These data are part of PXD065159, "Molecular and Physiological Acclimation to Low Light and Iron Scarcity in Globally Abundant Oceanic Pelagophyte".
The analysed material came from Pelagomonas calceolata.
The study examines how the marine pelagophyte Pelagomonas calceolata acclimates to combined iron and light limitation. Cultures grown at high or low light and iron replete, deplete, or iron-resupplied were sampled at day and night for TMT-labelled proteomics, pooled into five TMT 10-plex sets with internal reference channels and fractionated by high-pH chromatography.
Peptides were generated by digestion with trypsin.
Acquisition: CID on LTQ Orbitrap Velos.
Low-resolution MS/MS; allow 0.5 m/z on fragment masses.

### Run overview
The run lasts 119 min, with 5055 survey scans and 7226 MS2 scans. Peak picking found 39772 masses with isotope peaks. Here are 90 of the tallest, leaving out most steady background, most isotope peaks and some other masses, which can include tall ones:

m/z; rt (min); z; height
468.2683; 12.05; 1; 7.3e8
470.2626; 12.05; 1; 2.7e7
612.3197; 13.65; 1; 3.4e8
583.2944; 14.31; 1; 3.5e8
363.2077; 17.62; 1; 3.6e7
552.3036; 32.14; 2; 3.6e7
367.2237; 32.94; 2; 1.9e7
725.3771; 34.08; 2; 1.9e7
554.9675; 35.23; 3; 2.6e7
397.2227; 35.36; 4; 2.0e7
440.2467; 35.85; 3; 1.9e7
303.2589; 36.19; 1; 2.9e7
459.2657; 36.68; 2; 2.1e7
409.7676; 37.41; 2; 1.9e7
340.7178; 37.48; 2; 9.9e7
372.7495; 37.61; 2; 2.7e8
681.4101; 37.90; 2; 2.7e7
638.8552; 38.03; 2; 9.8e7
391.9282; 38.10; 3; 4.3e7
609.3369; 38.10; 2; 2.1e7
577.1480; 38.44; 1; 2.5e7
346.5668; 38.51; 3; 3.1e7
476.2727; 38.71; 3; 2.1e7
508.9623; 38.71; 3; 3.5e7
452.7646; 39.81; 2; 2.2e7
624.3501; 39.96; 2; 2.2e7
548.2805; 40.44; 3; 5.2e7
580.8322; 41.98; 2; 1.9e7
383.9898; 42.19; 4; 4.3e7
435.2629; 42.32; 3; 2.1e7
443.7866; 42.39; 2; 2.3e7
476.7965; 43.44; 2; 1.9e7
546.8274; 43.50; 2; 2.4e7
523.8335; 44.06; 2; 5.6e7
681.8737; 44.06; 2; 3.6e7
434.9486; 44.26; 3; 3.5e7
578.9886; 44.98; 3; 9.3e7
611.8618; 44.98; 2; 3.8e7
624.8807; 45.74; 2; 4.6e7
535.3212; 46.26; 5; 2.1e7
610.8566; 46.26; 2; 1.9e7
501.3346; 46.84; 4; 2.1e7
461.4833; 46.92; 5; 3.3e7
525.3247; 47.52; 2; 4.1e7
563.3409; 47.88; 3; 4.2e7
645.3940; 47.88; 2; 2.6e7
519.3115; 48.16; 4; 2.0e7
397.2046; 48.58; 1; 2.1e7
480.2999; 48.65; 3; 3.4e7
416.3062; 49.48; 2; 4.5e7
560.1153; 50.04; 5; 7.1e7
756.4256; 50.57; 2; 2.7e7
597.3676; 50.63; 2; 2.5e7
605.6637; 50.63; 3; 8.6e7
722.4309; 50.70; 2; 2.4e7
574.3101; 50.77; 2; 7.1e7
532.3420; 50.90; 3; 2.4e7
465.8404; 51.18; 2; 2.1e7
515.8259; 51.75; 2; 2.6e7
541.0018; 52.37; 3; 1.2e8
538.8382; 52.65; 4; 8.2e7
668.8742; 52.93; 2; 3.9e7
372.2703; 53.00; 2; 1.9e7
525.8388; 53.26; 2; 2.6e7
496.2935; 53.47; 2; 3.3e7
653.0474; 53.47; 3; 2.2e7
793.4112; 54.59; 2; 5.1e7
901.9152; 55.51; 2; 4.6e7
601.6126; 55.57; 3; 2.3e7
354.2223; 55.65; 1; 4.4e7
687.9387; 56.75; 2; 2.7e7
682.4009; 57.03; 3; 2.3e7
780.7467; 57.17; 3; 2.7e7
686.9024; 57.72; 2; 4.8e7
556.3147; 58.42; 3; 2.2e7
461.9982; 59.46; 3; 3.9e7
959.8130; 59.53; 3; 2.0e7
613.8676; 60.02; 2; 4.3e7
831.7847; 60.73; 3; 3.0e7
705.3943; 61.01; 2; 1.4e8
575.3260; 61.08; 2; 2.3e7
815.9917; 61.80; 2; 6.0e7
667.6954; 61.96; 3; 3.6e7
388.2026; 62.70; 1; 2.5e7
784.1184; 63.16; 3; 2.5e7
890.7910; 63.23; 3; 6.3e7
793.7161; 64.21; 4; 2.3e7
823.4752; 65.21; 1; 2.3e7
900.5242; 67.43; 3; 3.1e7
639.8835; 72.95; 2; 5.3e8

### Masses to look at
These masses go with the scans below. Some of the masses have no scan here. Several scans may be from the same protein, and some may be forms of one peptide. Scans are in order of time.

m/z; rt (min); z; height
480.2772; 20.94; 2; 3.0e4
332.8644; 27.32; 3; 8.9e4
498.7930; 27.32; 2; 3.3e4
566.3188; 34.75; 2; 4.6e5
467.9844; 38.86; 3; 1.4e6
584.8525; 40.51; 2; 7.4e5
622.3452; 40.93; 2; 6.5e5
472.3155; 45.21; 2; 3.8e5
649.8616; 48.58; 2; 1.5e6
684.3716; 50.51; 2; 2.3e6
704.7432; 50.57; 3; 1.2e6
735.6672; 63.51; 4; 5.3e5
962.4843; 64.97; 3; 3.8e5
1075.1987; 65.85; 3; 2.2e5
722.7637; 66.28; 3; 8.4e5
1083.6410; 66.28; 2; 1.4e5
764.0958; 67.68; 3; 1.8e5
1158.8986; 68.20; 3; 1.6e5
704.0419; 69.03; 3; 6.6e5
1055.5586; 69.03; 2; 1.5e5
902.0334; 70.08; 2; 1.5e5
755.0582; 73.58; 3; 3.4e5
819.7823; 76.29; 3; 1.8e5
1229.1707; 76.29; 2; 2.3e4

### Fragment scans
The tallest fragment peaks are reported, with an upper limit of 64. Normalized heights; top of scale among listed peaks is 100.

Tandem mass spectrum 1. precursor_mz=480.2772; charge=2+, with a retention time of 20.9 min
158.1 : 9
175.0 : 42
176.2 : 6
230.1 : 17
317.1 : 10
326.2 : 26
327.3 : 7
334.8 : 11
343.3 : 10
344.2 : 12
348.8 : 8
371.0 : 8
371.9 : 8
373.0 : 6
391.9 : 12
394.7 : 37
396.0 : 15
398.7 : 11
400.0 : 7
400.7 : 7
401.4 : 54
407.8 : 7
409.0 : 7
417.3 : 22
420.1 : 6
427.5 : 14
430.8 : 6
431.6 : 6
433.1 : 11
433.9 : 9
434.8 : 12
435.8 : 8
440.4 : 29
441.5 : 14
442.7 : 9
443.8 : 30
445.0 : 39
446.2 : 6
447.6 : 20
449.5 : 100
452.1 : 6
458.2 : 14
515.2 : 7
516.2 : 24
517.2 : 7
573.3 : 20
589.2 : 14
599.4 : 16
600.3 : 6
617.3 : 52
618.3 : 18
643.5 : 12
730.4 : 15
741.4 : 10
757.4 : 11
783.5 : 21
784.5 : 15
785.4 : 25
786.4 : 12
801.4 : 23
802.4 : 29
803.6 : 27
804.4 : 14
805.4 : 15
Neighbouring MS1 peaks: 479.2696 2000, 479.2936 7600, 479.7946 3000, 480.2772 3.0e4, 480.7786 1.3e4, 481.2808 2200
Marked peaks: 175.0 [y(1)], 343.3 [y(3)], 515.2 [y(5)], 317.1 [b(1)], 445.0 [b(3)], 516.2 [b(4)], 617.3 [b(5)], 785.4 [b(7)], 417.3 [a(3)], 517.2 [b(4)+i], 618.3 [b(5)+i], 786.4 [b(7)+i]
Plausible peptides:
- [TMT6plex]-SGAATPAR (prob. 0.65)
From: Uncharacterized protein (PECAL_1P06570, A0A8J2S430), if the peptide is right

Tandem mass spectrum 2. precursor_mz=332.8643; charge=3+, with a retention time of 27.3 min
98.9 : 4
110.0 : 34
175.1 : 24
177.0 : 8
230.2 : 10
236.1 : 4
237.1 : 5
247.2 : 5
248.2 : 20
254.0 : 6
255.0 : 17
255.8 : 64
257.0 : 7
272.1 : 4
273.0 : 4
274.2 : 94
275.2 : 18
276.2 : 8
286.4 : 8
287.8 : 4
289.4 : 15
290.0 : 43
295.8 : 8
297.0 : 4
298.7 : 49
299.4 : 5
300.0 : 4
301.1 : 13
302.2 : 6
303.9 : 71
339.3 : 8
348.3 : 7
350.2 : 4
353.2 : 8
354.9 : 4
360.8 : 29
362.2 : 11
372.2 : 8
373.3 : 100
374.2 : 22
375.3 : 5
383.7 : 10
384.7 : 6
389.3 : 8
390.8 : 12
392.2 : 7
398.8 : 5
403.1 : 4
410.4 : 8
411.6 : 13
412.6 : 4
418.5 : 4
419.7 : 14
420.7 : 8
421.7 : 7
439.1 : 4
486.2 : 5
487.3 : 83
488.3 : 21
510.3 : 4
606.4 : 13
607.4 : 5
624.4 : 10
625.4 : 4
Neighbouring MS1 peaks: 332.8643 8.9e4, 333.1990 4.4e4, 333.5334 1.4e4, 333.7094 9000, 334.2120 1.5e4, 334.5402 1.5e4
Marked peaks: 175.1 [y(1)], 274.2 [y(2)], 373.3 [y(3)], 510.3 [y(4)], 255.8 [y(4)²⁺], 301.1 [b(1)], 372.2 [b(2)], 487.3 [b(3)], 624.4 [b(4)], 362.2 [b(5)²⁺], 411.6 [b(6)²⁺], 303.9 [b(4)-H2O²⁺], 353.2 [b(5)-H2O²⁺], 110.0 [imm. H], 374.2 [y(3)+i], 488.3 [b(3)+i]
Plausible peptides:
- [TMT6plex]-AADHVVR (prob. 0.90)
From: EF-hand domain-containing protein (PECAL_1P27420, A0A8J2SA08)

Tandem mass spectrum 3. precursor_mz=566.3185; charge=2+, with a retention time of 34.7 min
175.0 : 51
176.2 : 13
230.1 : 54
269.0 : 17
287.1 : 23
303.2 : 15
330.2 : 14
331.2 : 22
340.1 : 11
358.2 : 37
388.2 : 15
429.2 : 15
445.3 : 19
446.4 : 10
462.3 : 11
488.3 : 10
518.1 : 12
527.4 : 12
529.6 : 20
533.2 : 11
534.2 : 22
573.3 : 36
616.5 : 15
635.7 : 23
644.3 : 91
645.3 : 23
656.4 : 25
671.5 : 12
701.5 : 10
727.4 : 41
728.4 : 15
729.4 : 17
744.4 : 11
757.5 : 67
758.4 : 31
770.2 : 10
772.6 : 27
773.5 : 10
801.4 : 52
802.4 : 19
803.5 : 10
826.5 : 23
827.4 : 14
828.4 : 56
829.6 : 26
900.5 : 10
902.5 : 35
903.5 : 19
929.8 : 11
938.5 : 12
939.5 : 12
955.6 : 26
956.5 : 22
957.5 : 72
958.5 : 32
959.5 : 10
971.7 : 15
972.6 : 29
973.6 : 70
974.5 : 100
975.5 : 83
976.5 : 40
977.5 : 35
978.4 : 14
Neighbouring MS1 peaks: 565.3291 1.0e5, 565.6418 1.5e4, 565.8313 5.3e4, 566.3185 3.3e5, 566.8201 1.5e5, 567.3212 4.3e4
Marked peaks: 175.0 [y(1)], 488.3 [y(4)], 744.4 [y(7)], 801.4 [y(8)], 331.2 [b(1)], 388.2 [b(2)], 445.3 [b(3)], 573.3 [b(4)], 644.3 [b(5)], 757.5 [b(6)], 828.4 [b(7)], 957.5 [b(8)], 287.1 [y(2)-NH3], 939.5 [b(8)-H2O], 303.2 [a(1)], 729.4 [a(6)], 645.3 [b(5)+i], 758.4 [b(6)+i], 802.4 [y(8)+i], 829.6 [b(7)+i], 958.5 [b(8)+i]
Plausible peptides:
- [TMT6plex]-TGGQALAER (prob. 0.99)
From: CID domain-containing protein (PECAL_3P27010, A0A8J2SS85)

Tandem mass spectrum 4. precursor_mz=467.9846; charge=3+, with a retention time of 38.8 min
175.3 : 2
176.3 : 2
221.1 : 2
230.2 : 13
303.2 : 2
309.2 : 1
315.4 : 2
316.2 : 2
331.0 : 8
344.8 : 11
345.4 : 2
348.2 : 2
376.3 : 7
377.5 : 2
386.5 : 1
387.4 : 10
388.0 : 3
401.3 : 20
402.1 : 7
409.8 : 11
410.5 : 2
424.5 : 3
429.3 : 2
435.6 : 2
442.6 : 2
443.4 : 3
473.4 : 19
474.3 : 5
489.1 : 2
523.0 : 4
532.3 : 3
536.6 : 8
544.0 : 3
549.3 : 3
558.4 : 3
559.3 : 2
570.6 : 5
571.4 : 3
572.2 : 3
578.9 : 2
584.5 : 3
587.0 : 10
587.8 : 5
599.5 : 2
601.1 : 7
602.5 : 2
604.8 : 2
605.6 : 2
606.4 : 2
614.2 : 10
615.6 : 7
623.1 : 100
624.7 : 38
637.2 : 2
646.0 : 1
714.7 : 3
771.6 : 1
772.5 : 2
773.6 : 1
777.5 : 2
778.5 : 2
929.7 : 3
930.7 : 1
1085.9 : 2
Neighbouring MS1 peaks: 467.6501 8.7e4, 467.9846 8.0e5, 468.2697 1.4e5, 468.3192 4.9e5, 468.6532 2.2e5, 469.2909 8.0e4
Marked peaks: 376.3 [y(1)], 558.4 [y(6)²⁺], 473.4 [y(2) or b(3)], 377.5 [y(1)+i]
Plausible peptides:
- [TMT6plex]-GVSVK[TMT6plex]PK[TMT6plex] (prob. 0.85)
From: Uncharacterized protein (PECAL_4P01600, A0A8J2SLA2)

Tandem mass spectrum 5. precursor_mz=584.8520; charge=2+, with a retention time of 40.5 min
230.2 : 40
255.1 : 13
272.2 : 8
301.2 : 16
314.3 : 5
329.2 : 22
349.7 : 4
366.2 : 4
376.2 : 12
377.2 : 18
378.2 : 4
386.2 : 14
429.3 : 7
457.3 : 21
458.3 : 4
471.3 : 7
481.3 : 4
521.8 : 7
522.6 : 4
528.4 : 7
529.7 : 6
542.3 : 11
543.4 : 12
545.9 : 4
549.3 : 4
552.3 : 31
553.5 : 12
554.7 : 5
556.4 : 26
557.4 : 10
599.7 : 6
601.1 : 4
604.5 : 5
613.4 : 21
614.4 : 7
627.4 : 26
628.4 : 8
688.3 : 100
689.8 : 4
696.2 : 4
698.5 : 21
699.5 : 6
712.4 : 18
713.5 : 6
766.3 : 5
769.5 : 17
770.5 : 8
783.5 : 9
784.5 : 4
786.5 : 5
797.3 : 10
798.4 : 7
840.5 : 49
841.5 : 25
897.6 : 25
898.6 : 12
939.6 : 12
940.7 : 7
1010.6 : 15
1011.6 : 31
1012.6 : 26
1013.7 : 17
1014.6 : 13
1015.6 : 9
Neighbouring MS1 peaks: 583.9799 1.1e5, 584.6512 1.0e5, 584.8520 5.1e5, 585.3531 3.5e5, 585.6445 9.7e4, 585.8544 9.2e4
Marked peaks: 272.2 [y(2)], 471.3 [y(4)], 542.3 [y(5)], 613.4 [y(6)], 712.4 [y(7)], 783.5 [y(8)], 840.5 [y(9)], 329.2 [b(1)], 386.2 [b(2)], 457.3 [b(3)], 556.4 [b(4)], 627.4 [b(5)], 698.5 [b(6)], 769.5 [b(7)], 897.6 [b(8)], 255.1 [y(2)-NH3], 301.2 [a(1)], 429.3 [a(3)], 528.4 [a(4)], 458.3 [b(3)+i], 557.4 [b(4)+i], 614.4 [y(6)+i], 628.4 [b(5)+i], 699.5 [b(6)+i], 713.5 [y(7)+i], 770.5 [b(7)+i], 784.5 [y(8)+i], 841.5 [y(9)+i], 898.6 [b(8)+i]
Plausible peptides:
- [TMT6plex]-VGAVAAAQPR (prob. 0.99)
From: CID domain-containing protein (PECAL_3P27010, A0A8J2SS85)

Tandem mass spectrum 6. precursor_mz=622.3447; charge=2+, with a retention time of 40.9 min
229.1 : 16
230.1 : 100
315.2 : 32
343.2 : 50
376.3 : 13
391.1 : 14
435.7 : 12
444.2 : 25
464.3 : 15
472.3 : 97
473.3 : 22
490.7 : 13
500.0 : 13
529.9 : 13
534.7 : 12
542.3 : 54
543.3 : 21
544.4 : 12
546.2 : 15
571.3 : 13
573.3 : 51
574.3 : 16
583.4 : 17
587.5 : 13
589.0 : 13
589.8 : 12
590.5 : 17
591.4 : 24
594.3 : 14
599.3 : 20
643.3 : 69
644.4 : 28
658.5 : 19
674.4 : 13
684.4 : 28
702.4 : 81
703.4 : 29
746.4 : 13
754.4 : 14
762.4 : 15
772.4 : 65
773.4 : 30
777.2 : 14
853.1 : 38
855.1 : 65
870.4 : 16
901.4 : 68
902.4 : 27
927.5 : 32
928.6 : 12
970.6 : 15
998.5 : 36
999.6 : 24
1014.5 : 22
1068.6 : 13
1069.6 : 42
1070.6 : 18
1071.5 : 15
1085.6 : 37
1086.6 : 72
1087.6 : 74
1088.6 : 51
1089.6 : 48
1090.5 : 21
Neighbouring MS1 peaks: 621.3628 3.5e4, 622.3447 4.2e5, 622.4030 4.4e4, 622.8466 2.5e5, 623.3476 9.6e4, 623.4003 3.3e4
Marked peaks: 542.3 [y(6)], 643.3 [y(7)], 772.4 [y(8)], 901.4 [y(9)], 343.2 [b(1)], 472.3 [b(2)], 702.4 [b(4)], 870.4 [b(6)], 927.5 [b(7)], 998.5 [b(8)], 1069.6 [b(9)], 229.1 [y(2)-NH3], 754.4 [y(8)-H2O], 583.4 [b(3)-H2O], 684.4 [b(4)-H2O], 315.2 [a(1)], 444.2 [a(2)], 573.3 [a(3)], 674.4 [a(4)], 970.6 [a(8)], 473.3 [b(2)+i], 543.3 [y(6)+i], 644.4 [y(7)+i], 703.4 [b(4)+i], 773.4 [y(8)+i], 902.4 [y(9)+i], 928.6 [b(7)+i], 999.6 [b(8)+i], 1070.6 [b(9)+i]
Plausible peptides:
- [TMT6plex]-LEETPAGAAR (prob. 0.99)
From: K Homology domain-containing protein (PECAL_6P08400, A0A8J2T296)

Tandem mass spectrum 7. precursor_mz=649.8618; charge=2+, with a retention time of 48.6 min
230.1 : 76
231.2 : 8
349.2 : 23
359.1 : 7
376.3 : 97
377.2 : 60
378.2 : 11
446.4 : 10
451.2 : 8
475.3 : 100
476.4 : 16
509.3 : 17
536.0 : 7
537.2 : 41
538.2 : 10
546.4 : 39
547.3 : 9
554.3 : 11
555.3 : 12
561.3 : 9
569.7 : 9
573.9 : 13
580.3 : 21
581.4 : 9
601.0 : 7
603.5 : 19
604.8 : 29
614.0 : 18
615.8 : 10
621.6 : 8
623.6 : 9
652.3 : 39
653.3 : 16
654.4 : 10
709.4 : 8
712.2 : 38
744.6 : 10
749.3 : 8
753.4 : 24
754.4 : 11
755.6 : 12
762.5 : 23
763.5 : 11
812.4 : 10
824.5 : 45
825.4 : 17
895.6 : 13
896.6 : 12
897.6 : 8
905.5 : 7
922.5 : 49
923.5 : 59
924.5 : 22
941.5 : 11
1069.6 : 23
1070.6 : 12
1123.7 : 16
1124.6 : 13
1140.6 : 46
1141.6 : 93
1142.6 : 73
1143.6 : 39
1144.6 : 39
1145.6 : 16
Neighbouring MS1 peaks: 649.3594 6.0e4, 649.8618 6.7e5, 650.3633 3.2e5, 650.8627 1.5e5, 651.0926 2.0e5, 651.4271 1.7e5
Marked peaks: 376.3 [y(1)], 475.3 [y(2)], 546.4 [y(3)], 762.5 [y(5)], 922.5 [y(6)], 537.2 [b(2)], 652.3 [b(3)], 753.4 [b(4)], 824.5 [b(5)], 923.5 [b(6)], 359.1 [y(1)-NH3], 349.2 [a(1)], 509.3 [a(2)], 476.4 [y(2)+i], 538.2 [b(2)+i], 547.3 [y(3)+i], 653.3 [b(3)+i], 754.4 [b(4)+i], 763.5 [y(5)+i], 825.4 [b(5)+i], 924.5 [b(6)+i]
Plausible peptides:
- [TMT6plex]-FC[Carbamidomethyl]DTAVK[TMT6plex] (prob. 0.99)
From: Pyruvate carboxylase (PCAL00307_LOCUS16848, A0A7S4A250)

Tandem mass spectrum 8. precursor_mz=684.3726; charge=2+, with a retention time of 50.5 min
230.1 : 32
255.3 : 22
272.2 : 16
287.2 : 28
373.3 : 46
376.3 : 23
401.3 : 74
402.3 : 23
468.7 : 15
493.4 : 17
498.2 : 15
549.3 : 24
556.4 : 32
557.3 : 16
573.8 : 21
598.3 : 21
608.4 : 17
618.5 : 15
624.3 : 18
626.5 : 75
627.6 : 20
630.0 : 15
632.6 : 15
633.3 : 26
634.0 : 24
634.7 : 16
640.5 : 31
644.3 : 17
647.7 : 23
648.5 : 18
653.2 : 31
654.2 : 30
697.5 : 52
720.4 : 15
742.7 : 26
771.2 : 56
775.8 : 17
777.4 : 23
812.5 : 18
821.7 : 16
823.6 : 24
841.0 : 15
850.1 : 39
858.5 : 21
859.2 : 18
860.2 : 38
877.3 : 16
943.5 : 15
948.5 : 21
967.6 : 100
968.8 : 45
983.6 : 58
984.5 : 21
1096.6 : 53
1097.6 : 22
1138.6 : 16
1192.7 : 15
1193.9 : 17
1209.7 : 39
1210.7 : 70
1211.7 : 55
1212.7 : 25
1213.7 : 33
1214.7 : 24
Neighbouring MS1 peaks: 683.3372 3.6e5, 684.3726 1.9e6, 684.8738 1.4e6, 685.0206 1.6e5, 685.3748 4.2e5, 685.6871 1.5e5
Marked peaks: 272.2 [y(2)], 556.4 [y(5)], 967.6 [y(8)], 287.2 [b(1)], 401.3 [b(2)], 498.2 [b(3)], 626.5 [b(4)], 812.5 [b(5)], 983.6 [b(7)], 1096.6 [b(8)], 608.4 [b(4)-H2O], 373.3 [a(2)], 598.3 [a(4)], 402.3 [b(2)+i], 557.3 [y(5)+i], 627.6 [b(4)+i], 968.8 [y(8)+i], 984.5 [b(7)+i], 1097.6 [b(8)+i]
Plausible peptides:
- [TMT6plex]-GNPQWGNLPR (prob. 0.99)
From: Ferredoxin--nitrite reductase, chloroplastic (PECAL_4P19310, A0A8J2SLI2)

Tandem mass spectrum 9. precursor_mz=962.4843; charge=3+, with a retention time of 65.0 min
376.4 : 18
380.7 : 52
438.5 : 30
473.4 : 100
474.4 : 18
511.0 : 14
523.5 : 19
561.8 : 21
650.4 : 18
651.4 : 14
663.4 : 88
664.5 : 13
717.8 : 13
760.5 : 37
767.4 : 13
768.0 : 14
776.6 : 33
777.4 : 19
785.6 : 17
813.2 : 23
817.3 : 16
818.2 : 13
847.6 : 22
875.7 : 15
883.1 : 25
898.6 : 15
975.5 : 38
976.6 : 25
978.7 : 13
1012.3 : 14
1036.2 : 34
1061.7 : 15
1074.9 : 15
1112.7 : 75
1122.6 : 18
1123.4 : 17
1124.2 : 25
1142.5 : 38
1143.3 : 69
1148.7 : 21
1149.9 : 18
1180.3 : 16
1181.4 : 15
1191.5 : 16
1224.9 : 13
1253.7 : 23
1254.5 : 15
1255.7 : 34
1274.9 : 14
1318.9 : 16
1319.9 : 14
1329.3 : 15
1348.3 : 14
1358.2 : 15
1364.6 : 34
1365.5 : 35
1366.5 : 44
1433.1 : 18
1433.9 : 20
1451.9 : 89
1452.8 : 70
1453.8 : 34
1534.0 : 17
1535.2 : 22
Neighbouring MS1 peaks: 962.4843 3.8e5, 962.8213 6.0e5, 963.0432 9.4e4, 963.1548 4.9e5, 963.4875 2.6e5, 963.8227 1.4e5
Marked peaks: 376.4 [y(1)], 760.5 [y(4)], 380.7 [y(4)²⁺], 875.7 [y(5)], 438.5 [y(5)²⁺], 1061.7 [y(7)], 1148.7 [y(8)], 1534.0 [y(12)], 767.4 [y(12)²⁺], 817.3 [y(13)²⁺], 663.4 [b(4)], 776.6 [b(5)], 847.6 [b(6)], 975.5 [b(7)], 1122.6 [b(8)], 1253.7 [b(9)], 813.2 [b(13)²⁺], 1191.5 [b(20)²⁺], 1255.7 [b(21)²⁺], 473.4 [b(2)-H2O], 474.4 [b(2)-H2O+i], 664.5 [b(4)+i], 777.4 [b(5)+i], 976.6 [b(7)+i], 1149.9 [y(8)+i], 1254.5 [b(9)+i]
Plausible peptides:
- [TMT6plex]-TC[Carbamidomethyl]GDLAQFMVTNGLSADDVREK[TMT6plex] (prob. 0.99)
From: Pyruvate carboxylase (PCAL00307_LOCUS16848, A0A7S4A250)

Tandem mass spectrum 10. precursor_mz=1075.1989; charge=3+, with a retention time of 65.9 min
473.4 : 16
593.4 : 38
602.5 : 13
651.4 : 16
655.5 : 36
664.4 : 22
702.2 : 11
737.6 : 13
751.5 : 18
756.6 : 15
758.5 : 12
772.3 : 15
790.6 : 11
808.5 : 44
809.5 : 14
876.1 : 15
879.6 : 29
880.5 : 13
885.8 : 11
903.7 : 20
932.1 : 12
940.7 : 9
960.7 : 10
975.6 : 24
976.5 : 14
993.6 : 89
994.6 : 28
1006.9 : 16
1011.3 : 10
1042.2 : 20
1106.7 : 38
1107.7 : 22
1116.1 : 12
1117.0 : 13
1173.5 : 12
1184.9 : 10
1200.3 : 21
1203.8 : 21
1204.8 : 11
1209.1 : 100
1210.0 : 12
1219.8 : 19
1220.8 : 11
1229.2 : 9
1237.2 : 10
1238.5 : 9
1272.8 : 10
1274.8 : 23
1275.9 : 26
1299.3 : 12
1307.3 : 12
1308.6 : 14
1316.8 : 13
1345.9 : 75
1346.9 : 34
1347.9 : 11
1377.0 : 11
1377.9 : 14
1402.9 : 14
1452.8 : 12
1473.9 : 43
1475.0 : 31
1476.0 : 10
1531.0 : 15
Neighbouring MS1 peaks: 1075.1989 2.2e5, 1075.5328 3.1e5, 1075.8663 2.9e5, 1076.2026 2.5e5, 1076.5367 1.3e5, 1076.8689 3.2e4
Marked peaks: 593.4 [y(5)], 664.4 [y(6)], 751.5 [y(7)], 808.5 [y(8)], 879.6 [y(9)], 993.6 [y(10)], 1106.7 [y(11)], 1219.8 [y(12)], 1377.9 [y(14)], 876.1 [y(19)²⁺], 1011.3 [y(23)²⁺], 655.5 [b(5)], 756.6 [b(6)], 903.7 [b(7)], 960.7 [b(8)], 1203.8 [b(10)], 1274.8 [b(11)], 1345.9 [b(12)], 1402.9 [b(13)], 1473.9 [b(14)], 1531.0 [b(15)], 1173.5 [b(24)²⁺], 1209.1 [b(25)²⁺], 1237.2 [b(26)²⁺], 1307.3 [b(28)-H2O²⁺], 975.6 [y(22)²⁺ or y(10)-H2O], 809.5 [y(8)+i], 880.5 [y(9)+i], 994.6 [y(10)+i], 1107.7 [y(11)+i], 1204.8 [b(10)+i], 1220.8 [y(12)+i], 1346.9 [b(12)+i], 1475.0 [b(14)+i]
Plausible peptides:
- [TMT6plex]-LAAGITFGNEAAGAGSGGDGTLLNAGSAGTMER (prob. 0.99)
From: Calponin-homology (CH) domain-containing protein (PECAL_3P26520, A0A8J2X393)

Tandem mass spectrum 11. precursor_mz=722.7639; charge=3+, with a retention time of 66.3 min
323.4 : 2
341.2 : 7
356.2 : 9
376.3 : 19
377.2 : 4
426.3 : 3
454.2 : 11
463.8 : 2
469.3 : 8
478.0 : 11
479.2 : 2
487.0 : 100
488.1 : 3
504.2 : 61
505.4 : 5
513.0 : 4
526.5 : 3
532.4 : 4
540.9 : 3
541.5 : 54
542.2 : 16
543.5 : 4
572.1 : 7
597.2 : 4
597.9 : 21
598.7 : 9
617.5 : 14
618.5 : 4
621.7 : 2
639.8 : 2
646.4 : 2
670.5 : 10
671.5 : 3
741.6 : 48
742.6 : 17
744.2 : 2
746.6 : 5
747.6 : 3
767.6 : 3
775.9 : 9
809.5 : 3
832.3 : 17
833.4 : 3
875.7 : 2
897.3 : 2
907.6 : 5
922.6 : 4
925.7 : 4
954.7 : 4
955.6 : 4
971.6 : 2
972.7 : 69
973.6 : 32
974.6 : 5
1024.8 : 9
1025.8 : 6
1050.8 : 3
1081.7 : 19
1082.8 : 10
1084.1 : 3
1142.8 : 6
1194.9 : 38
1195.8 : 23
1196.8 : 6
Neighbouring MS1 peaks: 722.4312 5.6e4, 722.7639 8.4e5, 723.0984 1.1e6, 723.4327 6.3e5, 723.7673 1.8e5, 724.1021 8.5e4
Marked peaks: 376.3 [y(1)], 617.5 [y(3)], 746.6 [y(4)], 875.7 [y(5)], 972.7 [y(6)], 487.0 [y(6)²⁺], 1142.8 [y(8)], 572.1 [y(8)²⁺], 670.5 [b(4)], 741.6 [b(5)], 925.7 [b(7)], 1024.8 [b(8)], 513.0 [b(8)²⁺], 1081.7 [b(9)], 541.5 [b(9)²⁺], 1194.9 [b(10)], 597.9 [b(10)²⁺], 775.9 [b(13)²⁺], 832.3 [b(14)²⁺], 954.7 [y(6)-H2O], 907.6 [b(7)-H2O], 504.2 [y(2) or b(8)-H2O²⁺], 377.2 [y(1)+i], 618.5 [y(3)+i], 671.5 [b(4)+i], 742.6 [b(5)+i], 747.6 [y(4)+i], 973.6 [y(6)+i], 1025.8 [b(8)+i], 1082.8 [b(9)+i], 1195.8 [b(10)+i]
Plausible peptides:
- [TMT6plex]-VVEIAPSVGLPEELQK[TMT6plex] (prob. 0.99)
From: Pyruvate carboxylase (PCAL00307_LOCUS16848, A0A7S4A250)

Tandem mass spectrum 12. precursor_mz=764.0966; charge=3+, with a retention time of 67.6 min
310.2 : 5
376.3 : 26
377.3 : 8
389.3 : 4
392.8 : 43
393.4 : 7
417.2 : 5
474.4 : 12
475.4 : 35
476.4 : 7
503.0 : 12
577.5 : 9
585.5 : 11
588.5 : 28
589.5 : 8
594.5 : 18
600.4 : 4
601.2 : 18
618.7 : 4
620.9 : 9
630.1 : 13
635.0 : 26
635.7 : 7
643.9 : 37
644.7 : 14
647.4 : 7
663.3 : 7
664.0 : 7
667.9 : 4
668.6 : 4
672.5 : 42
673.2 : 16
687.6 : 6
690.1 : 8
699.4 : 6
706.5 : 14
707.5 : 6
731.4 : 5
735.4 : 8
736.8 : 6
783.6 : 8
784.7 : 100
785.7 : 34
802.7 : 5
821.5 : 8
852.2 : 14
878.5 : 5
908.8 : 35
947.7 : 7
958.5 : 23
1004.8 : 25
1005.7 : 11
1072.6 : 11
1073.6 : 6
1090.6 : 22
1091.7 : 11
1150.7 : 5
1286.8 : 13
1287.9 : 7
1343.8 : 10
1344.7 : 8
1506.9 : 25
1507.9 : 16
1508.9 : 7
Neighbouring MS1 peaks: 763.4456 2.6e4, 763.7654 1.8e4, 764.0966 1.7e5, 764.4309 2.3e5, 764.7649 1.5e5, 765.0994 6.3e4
Marked peaks: 376.3 [y(1)], 475.4 [y(2)], 588.5 [y(3)], 687.6 [y(4)], 784.7 [y(5)], 392.8 [y(5)²⁺], 947.7 [y(6)], 474.4 [y(6)²⁺], 1004.8 [y(7)], 503.0 [y(7)²⁺], 601.2 [y(9)²⁺], 735.4 [y(12)²⁺], 577.5 [b(3)], 706.5 [b(4)], 821.5 [b(5)], 878.5 [b(6)], 1090.6 [b(8)], 594.5 [b(9)²⁺], 1286.8 [b(10)], 643.9 [b(10)²⁺], 1343.8 [b(11)], 672.5 [b(11)²⁺], 1506.9 [b(12)], 802.7 [b(13)²⁺], 852.2 [b(14)²⁺], 908.8 [b(15)²⁺], 958.5 [b(16)²⁺], 1072.6 [b(8)-H2O], 585.5 [b(9)-H2O²⁺], 635.0 [b(10)-H2O²⁺], 663.3 [b(11)-H2O²⁺], 377.3 [y(1)+i], 476.4 [y(2)+i], 589.5 [y(3)+i], 707.5 [b(4)+i], 785.7 [y(5)+i], 1005.7 [y(7)+i], 1073.6 [b(8)-H2O+i], 1091.7 [b(8)+i], 1287.9 [b(10)+i], 1344.7 [b(11)+i], 1507.9 [b(12)+i]
Plausible peptides:
- [TMT6plex]-SFIEDGPDPVGYPVIVK[TMT6plex] (prob. 0.99)
From: Pyruvate carboxylase (PCAL00307_LOCUS16848, A0A7S4A250)

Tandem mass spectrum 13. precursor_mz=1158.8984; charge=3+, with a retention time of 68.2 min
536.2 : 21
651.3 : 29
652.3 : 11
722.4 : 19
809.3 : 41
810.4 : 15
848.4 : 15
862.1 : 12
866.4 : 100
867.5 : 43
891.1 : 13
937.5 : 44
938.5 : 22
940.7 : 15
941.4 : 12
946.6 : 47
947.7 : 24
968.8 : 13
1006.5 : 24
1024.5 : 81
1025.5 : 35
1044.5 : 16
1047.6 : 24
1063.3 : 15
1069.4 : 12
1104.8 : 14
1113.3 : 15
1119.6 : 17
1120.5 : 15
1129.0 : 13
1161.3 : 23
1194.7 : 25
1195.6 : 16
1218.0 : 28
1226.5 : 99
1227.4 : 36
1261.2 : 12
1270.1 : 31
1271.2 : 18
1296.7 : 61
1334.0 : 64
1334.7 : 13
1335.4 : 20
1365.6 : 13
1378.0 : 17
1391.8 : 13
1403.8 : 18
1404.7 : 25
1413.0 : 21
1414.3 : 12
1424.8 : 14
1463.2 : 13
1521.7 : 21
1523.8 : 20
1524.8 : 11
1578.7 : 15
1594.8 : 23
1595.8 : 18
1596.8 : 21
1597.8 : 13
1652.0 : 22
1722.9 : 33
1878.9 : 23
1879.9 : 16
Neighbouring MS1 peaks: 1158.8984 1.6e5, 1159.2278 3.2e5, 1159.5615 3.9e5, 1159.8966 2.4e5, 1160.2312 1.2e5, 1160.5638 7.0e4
Marked peaks: 536.2 [y(4)], 651.3 [y(5)], 722.4 [y(6)], 809.3 [y(7)], 866.4 [y(8)], 937.5 [y(9)], 1024.5 [y(10)], 1596.8 [y(16)], 941.4 [y(20)²⁺], 946.6 [b(8)], 1047.6 [b(9)], 1194.7 [b(10)], 1365.6 [b(12)], 1523.8 [b(14)], 1594.8 [b(15)], 1722.9 [b(17)], 862.1 [b(17)²⁺], 1878.9 [b(19)], 968.8 [b(20)²⁺], 1113.3 [b(23)²⁺], 1226.5 [b(25)²⁺], 1270.1 [b(26)²⁺], 1334.0 [b(28)²⁺], 1413.0 [b(30)²⁺], 1006.5 [y(10)-H2O], 1119.6 [y(11)-H2O], 1521.7 [y(15)-H2O], 1403.8 [b(30)-H2O²⁺], 1424.8 [a(13)], 848.4 [y(8)-H2O or y(17)²⁺], 652.3 [y(5)+i], 810.4 [y(7)+i], 867.5 [y(8)+i], 938.5 [y(9)+i], 947.7 [b(8)+i], 1025.5 [y(10)+i], 1195.6 [b(10)+i], 1524.8 [b(14)+i], 1595.8 [b(15)+i], 1597.8 [y(16)+i], 1879.9 [b(19)+i]
Plausible peptides:
- [TMT6plex]-VGESSSGITFGNSAAGAGVGGMTLLSAGSADTMER (prob. 0.99)
From: Calponin-homology (CH) domain-containing protein (PECAL_3P26520, A0A8J2X393)

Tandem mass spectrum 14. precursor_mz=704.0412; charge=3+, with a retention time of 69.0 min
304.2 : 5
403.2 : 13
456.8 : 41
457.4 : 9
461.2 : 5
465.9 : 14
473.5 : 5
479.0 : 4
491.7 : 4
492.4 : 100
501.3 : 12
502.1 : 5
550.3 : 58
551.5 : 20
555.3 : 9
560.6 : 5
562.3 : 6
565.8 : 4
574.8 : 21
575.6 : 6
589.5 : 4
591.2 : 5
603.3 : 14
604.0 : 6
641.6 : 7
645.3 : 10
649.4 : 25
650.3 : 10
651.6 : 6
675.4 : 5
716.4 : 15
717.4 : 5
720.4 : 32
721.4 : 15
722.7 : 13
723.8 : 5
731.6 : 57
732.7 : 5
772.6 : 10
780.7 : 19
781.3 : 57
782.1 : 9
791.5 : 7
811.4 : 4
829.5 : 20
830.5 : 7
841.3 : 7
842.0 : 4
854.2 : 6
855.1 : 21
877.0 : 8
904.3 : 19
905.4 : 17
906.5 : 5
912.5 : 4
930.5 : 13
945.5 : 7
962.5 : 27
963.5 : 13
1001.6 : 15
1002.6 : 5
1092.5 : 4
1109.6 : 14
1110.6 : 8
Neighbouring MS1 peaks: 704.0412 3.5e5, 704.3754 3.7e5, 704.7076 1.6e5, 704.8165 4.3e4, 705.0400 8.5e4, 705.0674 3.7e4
Marked peaks: 304.2 [y(2)], 403.2 [y(3)], 550.3 [y(4)], 649.4 [y(5)], 720.4 [y(6)], 791.5 [y(7)], 962.5 [y(9)], 1109.6 [y(10)], 555.3 [y(10)²⁺], 645.3 [b(4)], 716.4 [b(5)], 829.5 [b(6)], 930.5 [b(7)], 1001.6 [b(8)], 501.3 [b(8)²⁺], 574.8 [b(9)²⁺], 603.3 [b(10)²⁺], 731.6 [b(13)²⁺], 781.3 [b(14)²⁺], 904.3 [b(16)²⁺], 945.5 [y(9)-NH3], 1092.5 [y(10)-NH3], 811.4 [b(6)-H2O], 912.5 [b(7)-H2O], 565.8 [b(9)-H2O²⁺], 650.3 [y(5)+i], 717.4 [b(5)+i], 721.4 [y(6)+i], 830.5 [b(6)+i], 963.5 [y(9)+i], 1002.6 [b(8)+i], 1110.6 [y(10)+i]
Plausible peptides:
- [TMT6plex]-AQSEALTAFGNAAVFVER (prob. 0.99)
From: Pyruvate carboxylase (PCAL00307_LOCUS16848, A0A7S4A250)

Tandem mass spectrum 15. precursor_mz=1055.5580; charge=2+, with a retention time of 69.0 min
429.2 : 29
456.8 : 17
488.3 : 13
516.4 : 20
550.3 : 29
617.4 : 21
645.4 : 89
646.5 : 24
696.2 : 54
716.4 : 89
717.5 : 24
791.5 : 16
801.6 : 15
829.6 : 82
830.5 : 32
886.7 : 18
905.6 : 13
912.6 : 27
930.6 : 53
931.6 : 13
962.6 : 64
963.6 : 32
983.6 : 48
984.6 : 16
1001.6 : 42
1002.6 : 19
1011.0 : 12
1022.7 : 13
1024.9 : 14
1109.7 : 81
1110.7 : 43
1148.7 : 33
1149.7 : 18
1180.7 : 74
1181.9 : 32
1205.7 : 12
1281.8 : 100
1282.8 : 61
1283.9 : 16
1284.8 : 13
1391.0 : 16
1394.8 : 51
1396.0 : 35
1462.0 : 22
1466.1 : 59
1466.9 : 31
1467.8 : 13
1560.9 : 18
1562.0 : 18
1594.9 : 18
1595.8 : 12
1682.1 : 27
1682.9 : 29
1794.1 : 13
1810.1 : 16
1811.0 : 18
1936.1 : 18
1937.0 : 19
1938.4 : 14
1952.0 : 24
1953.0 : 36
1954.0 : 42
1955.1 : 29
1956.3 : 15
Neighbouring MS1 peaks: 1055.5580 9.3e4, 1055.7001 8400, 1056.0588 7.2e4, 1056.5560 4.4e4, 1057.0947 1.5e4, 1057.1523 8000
Same neutral mass as scan 14, in a different charge state and at about the same time. Shared peaks include scan 14's b(5), b(6), b(7), b(8), y(4), y(7), y(9) and y(10).
Marked peaks: 550.3 [y(4)], 791.5 [y(7)], 905.6 [y(8)], 962.6 [y(9)], 1109.7 [y(10)], 1180.7 [y(11)], 1281.8 [y(12)], 1394.8 [y(13)], 1594.9 [y(15)], 1682.1 [y(16)], 1810.1 [y(17)], 516.4 [b(3)], 645.4 [b(4)], 716.4 [b(5)], 829.6 [b(6)], 930.6 [b(7)], 1001.6 [b(8)], 1148.7 [b(9)], 1205.7 [b(10)], 1560.9 [b(14)], 1936.1 [b(17)], 912.6 [b(7)-H2O], 983.6 [b(8)-H2O], 488.3 [a(3)], 617.4 [a(4)], 801.6 [a(6)], 646.5 [b(4)+i], 717.5 [b(5)+i], 830.5 [b(6)+i], 931.6 [b(7)+i], 963.6 [y(9)+i], 1002.6 [b(8)+i], 1110.7 [y(10)+i], 1149.7 [b(9)+i], 1181.9 [y(11)+i], 1282.8 [y(12)+i], 1396.0 [y(13)+i], 1562.0 [b(14)+i], 1595.8 [y(15)+i], 1811.0 [y(17)+i], 1937.0 [b(17)+i]
Plausible peptides:
- [TMT6plex]-AQSEALTAFGNAAVFVER (prob. 0.99)
From: Pyruvate carboxylase (PCAL00307_LOCUS16848, A0A7S4A250)

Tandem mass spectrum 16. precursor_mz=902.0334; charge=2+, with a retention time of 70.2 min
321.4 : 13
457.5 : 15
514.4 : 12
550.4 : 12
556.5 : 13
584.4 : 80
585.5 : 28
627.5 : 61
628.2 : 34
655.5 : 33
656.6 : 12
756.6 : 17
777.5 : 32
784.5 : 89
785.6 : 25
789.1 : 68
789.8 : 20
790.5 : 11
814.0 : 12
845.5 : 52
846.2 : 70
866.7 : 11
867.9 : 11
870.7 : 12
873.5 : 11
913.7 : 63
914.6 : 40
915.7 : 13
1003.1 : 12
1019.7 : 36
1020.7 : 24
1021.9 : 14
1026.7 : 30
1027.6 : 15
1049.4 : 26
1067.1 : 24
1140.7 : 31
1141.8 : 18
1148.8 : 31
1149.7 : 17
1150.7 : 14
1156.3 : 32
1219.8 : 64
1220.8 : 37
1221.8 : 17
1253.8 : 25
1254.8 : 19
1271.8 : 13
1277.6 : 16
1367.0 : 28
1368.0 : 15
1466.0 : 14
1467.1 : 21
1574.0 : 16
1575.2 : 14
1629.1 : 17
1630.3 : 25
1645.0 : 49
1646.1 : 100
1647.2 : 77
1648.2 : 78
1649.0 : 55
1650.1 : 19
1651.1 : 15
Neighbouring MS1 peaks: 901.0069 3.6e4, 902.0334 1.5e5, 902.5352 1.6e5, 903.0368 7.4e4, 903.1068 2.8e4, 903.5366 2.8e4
Marked peaks: 550.4 [y(4)], 777.5 [y(6)], 1019.7 [y(8)], 1148.8 [y(9)], 1219.8 [y(10)], 789.1 [y(11)²⁺], 845.5 [y(12)²⁺], 584.4 [b(3)], 655.5 [b(4)], 784.5 [b(5)], 913.7 [b(6)], 457.5 [b(6)²⁺], 1026.7 [b(7)], 1140.7 [b(8)], 1253.8 [b(9)], 1367.0 [b(10)], 1466.0 [b(11)], 1629.1 [b(12)], 873.5 [y(7)-NH3], 556.5 [a(3)], 756.6 [a(5)], 627.5 [a(4) or b(9)²⁺], 585.5 [b(3)+i], 656.6 [b(4)+i], 785.6 [b(5)+i], 914.6 [b(6)+i], 1020.7 [y(8)+i], 1027.6 [b(7)+i], 1141.8 [b(8)+i], 1149.7 [y(9)+i], 1220.8 [y(10)+i], 1254.8 [b(9)+i], 1368.0 [b(10)+i]
Plausible peptides:
- [Acetyl]-ALK[TMT6plex]AEEINLLVYR (prob. 0.99)
From: LisH domain-containing protein (PCAL00307_LOCUS3751, A0A7S4E3J0)

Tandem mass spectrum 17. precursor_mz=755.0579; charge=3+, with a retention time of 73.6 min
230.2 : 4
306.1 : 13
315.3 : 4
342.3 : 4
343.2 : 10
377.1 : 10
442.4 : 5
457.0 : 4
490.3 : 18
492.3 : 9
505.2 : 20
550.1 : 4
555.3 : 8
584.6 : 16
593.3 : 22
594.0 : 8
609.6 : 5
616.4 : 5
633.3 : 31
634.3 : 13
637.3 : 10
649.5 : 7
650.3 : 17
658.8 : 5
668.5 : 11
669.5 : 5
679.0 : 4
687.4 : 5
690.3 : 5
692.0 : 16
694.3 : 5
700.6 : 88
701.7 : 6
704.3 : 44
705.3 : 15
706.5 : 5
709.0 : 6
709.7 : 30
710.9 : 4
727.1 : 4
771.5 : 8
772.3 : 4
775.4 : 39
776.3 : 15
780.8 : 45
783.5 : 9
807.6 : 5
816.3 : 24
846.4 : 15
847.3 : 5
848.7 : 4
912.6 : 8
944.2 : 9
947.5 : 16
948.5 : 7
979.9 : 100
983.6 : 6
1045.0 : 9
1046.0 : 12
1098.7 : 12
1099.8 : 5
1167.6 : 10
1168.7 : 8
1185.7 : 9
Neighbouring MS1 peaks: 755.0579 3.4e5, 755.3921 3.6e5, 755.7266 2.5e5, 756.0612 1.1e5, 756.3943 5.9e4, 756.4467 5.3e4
Marked peaks: 306.1 [y(2)], 377.1 [y(3)], 505.2 [y(4)], 633.3 [y(5)], 704.3 [y(6)], 775.4 [y(7)], 846.4 [y(8)], 947.5 [y(9)], 343.2 [b(1)], 442.4 [b(2)], 555.3 [b(3)], 668.5 [b(4)], 783.5 [b(5)], 912.6 [b(6)], 983.6 [b(7)], 492.3 [b(7)²⁺], 1098.7 [b(8)], 1185.7 [b(9)], 593.3 [b(9)²⁺], 658.8 [b(10)²⁺], 709.7 [b(11)²⁺], 780.8 [b(13)²⁺], 816.3 [b(14)²⁺], 944.2 [b(16)²⁺], 979.9 [b(17)²⁺], 1045.0 [b(18)²⁺], 616.4 [y(5)-NH3], 687.4 [y(6)-NH3], 1167.6 [b(9)-H2O], 584.6 [b(9)-H2O²⁺], 700.6 [b(11)-H2O²⁺], 771.5 [b(13)-H2O²⁺], 315.3 [a(1)], 634.3 [y(5)+i], 669.5 [b(4)+i], 705.3 [y(6)+i], 776.3 [y(7)+i], 847.3 [y(8)+i], 948.5 [y(9)+i], 1099.8 [b(8)+i], 1168.7 [b(9)-H2O+i]
Plausible peptides:
- [TMT6plex]-LVILDEADSMTAAAQQAMR (prob. 0.99)
From: AAA+ ATPase domain-containing protein (PECAL_2P06730, A0A8J2SC33)

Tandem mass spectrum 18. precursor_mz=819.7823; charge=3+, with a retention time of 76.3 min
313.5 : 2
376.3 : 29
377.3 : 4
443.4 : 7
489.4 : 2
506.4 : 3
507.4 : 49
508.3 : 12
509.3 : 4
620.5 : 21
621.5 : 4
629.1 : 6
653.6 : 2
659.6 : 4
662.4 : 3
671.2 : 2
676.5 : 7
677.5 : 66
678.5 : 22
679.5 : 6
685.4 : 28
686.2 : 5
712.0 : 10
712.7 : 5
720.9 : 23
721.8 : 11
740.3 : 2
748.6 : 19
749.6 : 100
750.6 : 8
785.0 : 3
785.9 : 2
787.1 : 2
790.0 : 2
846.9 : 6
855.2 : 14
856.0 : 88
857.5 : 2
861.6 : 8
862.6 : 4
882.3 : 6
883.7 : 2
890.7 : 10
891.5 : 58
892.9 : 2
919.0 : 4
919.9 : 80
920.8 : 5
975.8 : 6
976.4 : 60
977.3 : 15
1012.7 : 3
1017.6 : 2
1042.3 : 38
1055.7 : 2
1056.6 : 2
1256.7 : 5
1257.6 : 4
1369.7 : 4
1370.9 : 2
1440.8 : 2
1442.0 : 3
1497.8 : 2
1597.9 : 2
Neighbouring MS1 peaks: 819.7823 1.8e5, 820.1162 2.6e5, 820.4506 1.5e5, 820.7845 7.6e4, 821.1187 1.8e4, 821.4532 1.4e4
Marked peaks: 376.3 [y(1)], 507.4 [y(2)], 620.5 [y(3)], 677.5 [y(4)], 748.6 [y(5)], 861.6 [y(6)], 1017.6 [y(8)], 443.4 [b(2)], 653.6 [b(4)], 883.7 [b(6)], 1012.7 [b(7)], 1256.7 [b(9)], 629.1 [b(9)²⁺], 1369.7 [b(10)], 685.4 [b(10)²⁺], 1440.8 [b(11)], 720.9 [b(11)²⁺], 1497.8 [b(12)], 749.6 [b(12)²⁺], 855.2 [b(14)²⁺], 919.9 [b(16)²⁺], 976.4 [b(17)²⁺], 489.4 [y(2)-H2O], 659.6 [y(4)-H2O], 676.5 [b(10)-H2O²⁺], 712.0 [b(11)-H2O²⁺], 377.3 [y(1)+i], 508.3 [y(2)+i], 621.5 [y(3)+i], 678.5 [y(4)+i], 862.6 [y(6)+i], 1257.6 [b(9)+i]
Plausible peptides:
- [TMT6plex]-NVPIDDEDEIAGVIAGLMK[TMT6plex] (prob. 0.99)
From: Ferredoxin--nitrite reductase, chloroplastic (PECAL_4P19310, A0A8J2SLI2)

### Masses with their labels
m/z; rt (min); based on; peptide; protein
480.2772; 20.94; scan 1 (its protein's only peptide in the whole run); [TMT6plex]-SGAATPAR (uncertain); Uncharacterized protein (A0A8J2S430), if the peptide is right (rests on one peptide)
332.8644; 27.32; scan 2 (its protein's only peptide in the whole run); [TMT6plex]-AADHVVR; EF-hand domain-containing protein (A0A8J2SA08) (rests on one peptide)
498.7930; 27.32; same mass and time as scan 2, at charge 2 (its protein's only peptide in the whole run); [TMT6plex]-AADHVVR; EF-hand domain-containing protein (A0A8J2SA08) (rests on one peptide)
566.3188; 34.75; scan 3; [TMT6plex]-TGGQALAER; CID domain-containing protein (A0A8J2SS85)
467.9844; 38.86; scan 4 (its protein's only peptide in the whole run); [TMT6plex]-GVSVK[TMT6plex]PK[TMT6plex]; Uncharacterized protein (A0A8J2SLA2) (rests on one peptide)
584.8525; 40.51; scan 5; [TMT6plex]-VGAVAAAQPR; CID domain-containing protein (A0A8J2SS85)
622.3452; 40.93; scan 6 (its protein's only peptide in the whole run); [TMT6plex]-LEETPAGAAR; K Homology domain-containing protein (A0A8J2T296) (rests on one peptide)
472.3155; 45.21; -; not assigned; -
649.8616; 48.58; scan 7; [TMT6plex]-FC[Carbamidomethyl]DTAVK[TMT6plex]; Pyruvate carboxylase (A0A7S4A250)
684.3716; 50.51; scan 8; [TMT6plex]-GNPQWGNLPR; Ferredoxin--nitrite reductase, chloroplastic (A0A8J2SLI2)
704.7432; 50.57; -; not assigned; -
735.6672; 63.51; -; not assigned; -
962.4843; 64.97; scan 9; [TMT6plex]-TC[Carbamidomethyl]GDLAQFMVTNGLSADDVREK[TMT6plex]; Pyruvate carboxylase (A0A7S4A250)
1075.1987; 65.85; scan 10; [TMT6plex]-LAAGITFGNEAAGAGSGGDGTLLNAGSAGTMER; Calponin-homology (CH) domain-containing protein (A0A8J2X393)
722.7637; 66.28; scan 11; [TMT6plex]-VVEIAPSVGLPEELQK[TMT6plex]; Pyruvate carboxylase (A0A7S4A250)
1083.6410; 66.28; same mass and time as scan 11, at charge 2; [TMT6plex]-VVEIAPSVGLPEELQK[TMT6plex]; Pyruvate carboxylase (A0A7S4A250)
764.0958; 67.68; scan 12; [TMT6plex]-SFIEDGPDPVGYPVIVK[TMT6plex]; Pyruvate carboxylase (A0A7S4A250)
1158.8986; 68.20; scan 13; [TMT6plex]-VGESSSGITFGNSAAGAGVGGMTLLSAGSADTMER; Calponin-homology (CH) domain-containing protein (A0A8J2X393)
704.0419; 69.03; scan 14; [TMT6plex]-AQSEALTAFGNAAVFVER; Pyruvate carboxylase (A0A7S4A250)
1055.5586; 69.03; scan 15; [TMT6plex]-AQSEALTAFGNAAVFVER; Pyruvate carboxylase (A0A7S4A250)
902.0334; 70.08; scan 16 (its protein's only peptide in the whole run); [Acetyl]-ALK[TMT6plex]AEEINLLVYR; LisH domain-containing protein (A0A7S4E3J0) (rests on one peptide)
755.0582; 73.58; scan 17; [TMT6plex]-LVILDEADSMTAAAQQAMR; AAA+ ATPase domain-containing protein (A0A8J2SC33)
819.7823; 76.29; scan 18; [TMT6plex]-NVPIDDEDEIAGVIAGLMK[TMT6plex]; Ferredoxin--nitrite reductase, chloroplastic (A0A8J2SLI2)
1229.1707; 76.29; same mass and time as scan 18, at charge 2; [TMT6plex]-NVPIDDEDEIAGVIAGLMK[TMT6plex]; Ferredoxin--nitrite reductase, chloroplastic (A0A8J2SLI2)

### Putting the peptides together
- Scans 3 and 5: 2 peptides of CID domain-containing protein (PECAL_3P27010, A0A8J2SS85). These scans cover residues 39-47 and 305-314 of its 519 residues.
- Scans 7, 9, 11, 12, 14 and 15: 5 peptides of Pyruvate carboxylase (PCAL00307_LOCUS16848, A0A7S4A250). These scans cover residues 171-187, 213-230, 266-281, 656-662 and 904-925 of its 1192 residues.
- Scans 8 and 18: 2 peptides of Ferredoxin--nitrite reductase, chloroplastic (PECAL_4P19310, A0A8J2SLI2). These scans cover residues 220-229 and 550-568 of its 587 residues.
- Scans 10 and 13: 2 peptides of Calponin-homology (CH) domain-containing protein (PECAL_3P26520, A0A8J2X393). These scans cover residues 162-196 and 415-447 of its 470 residues.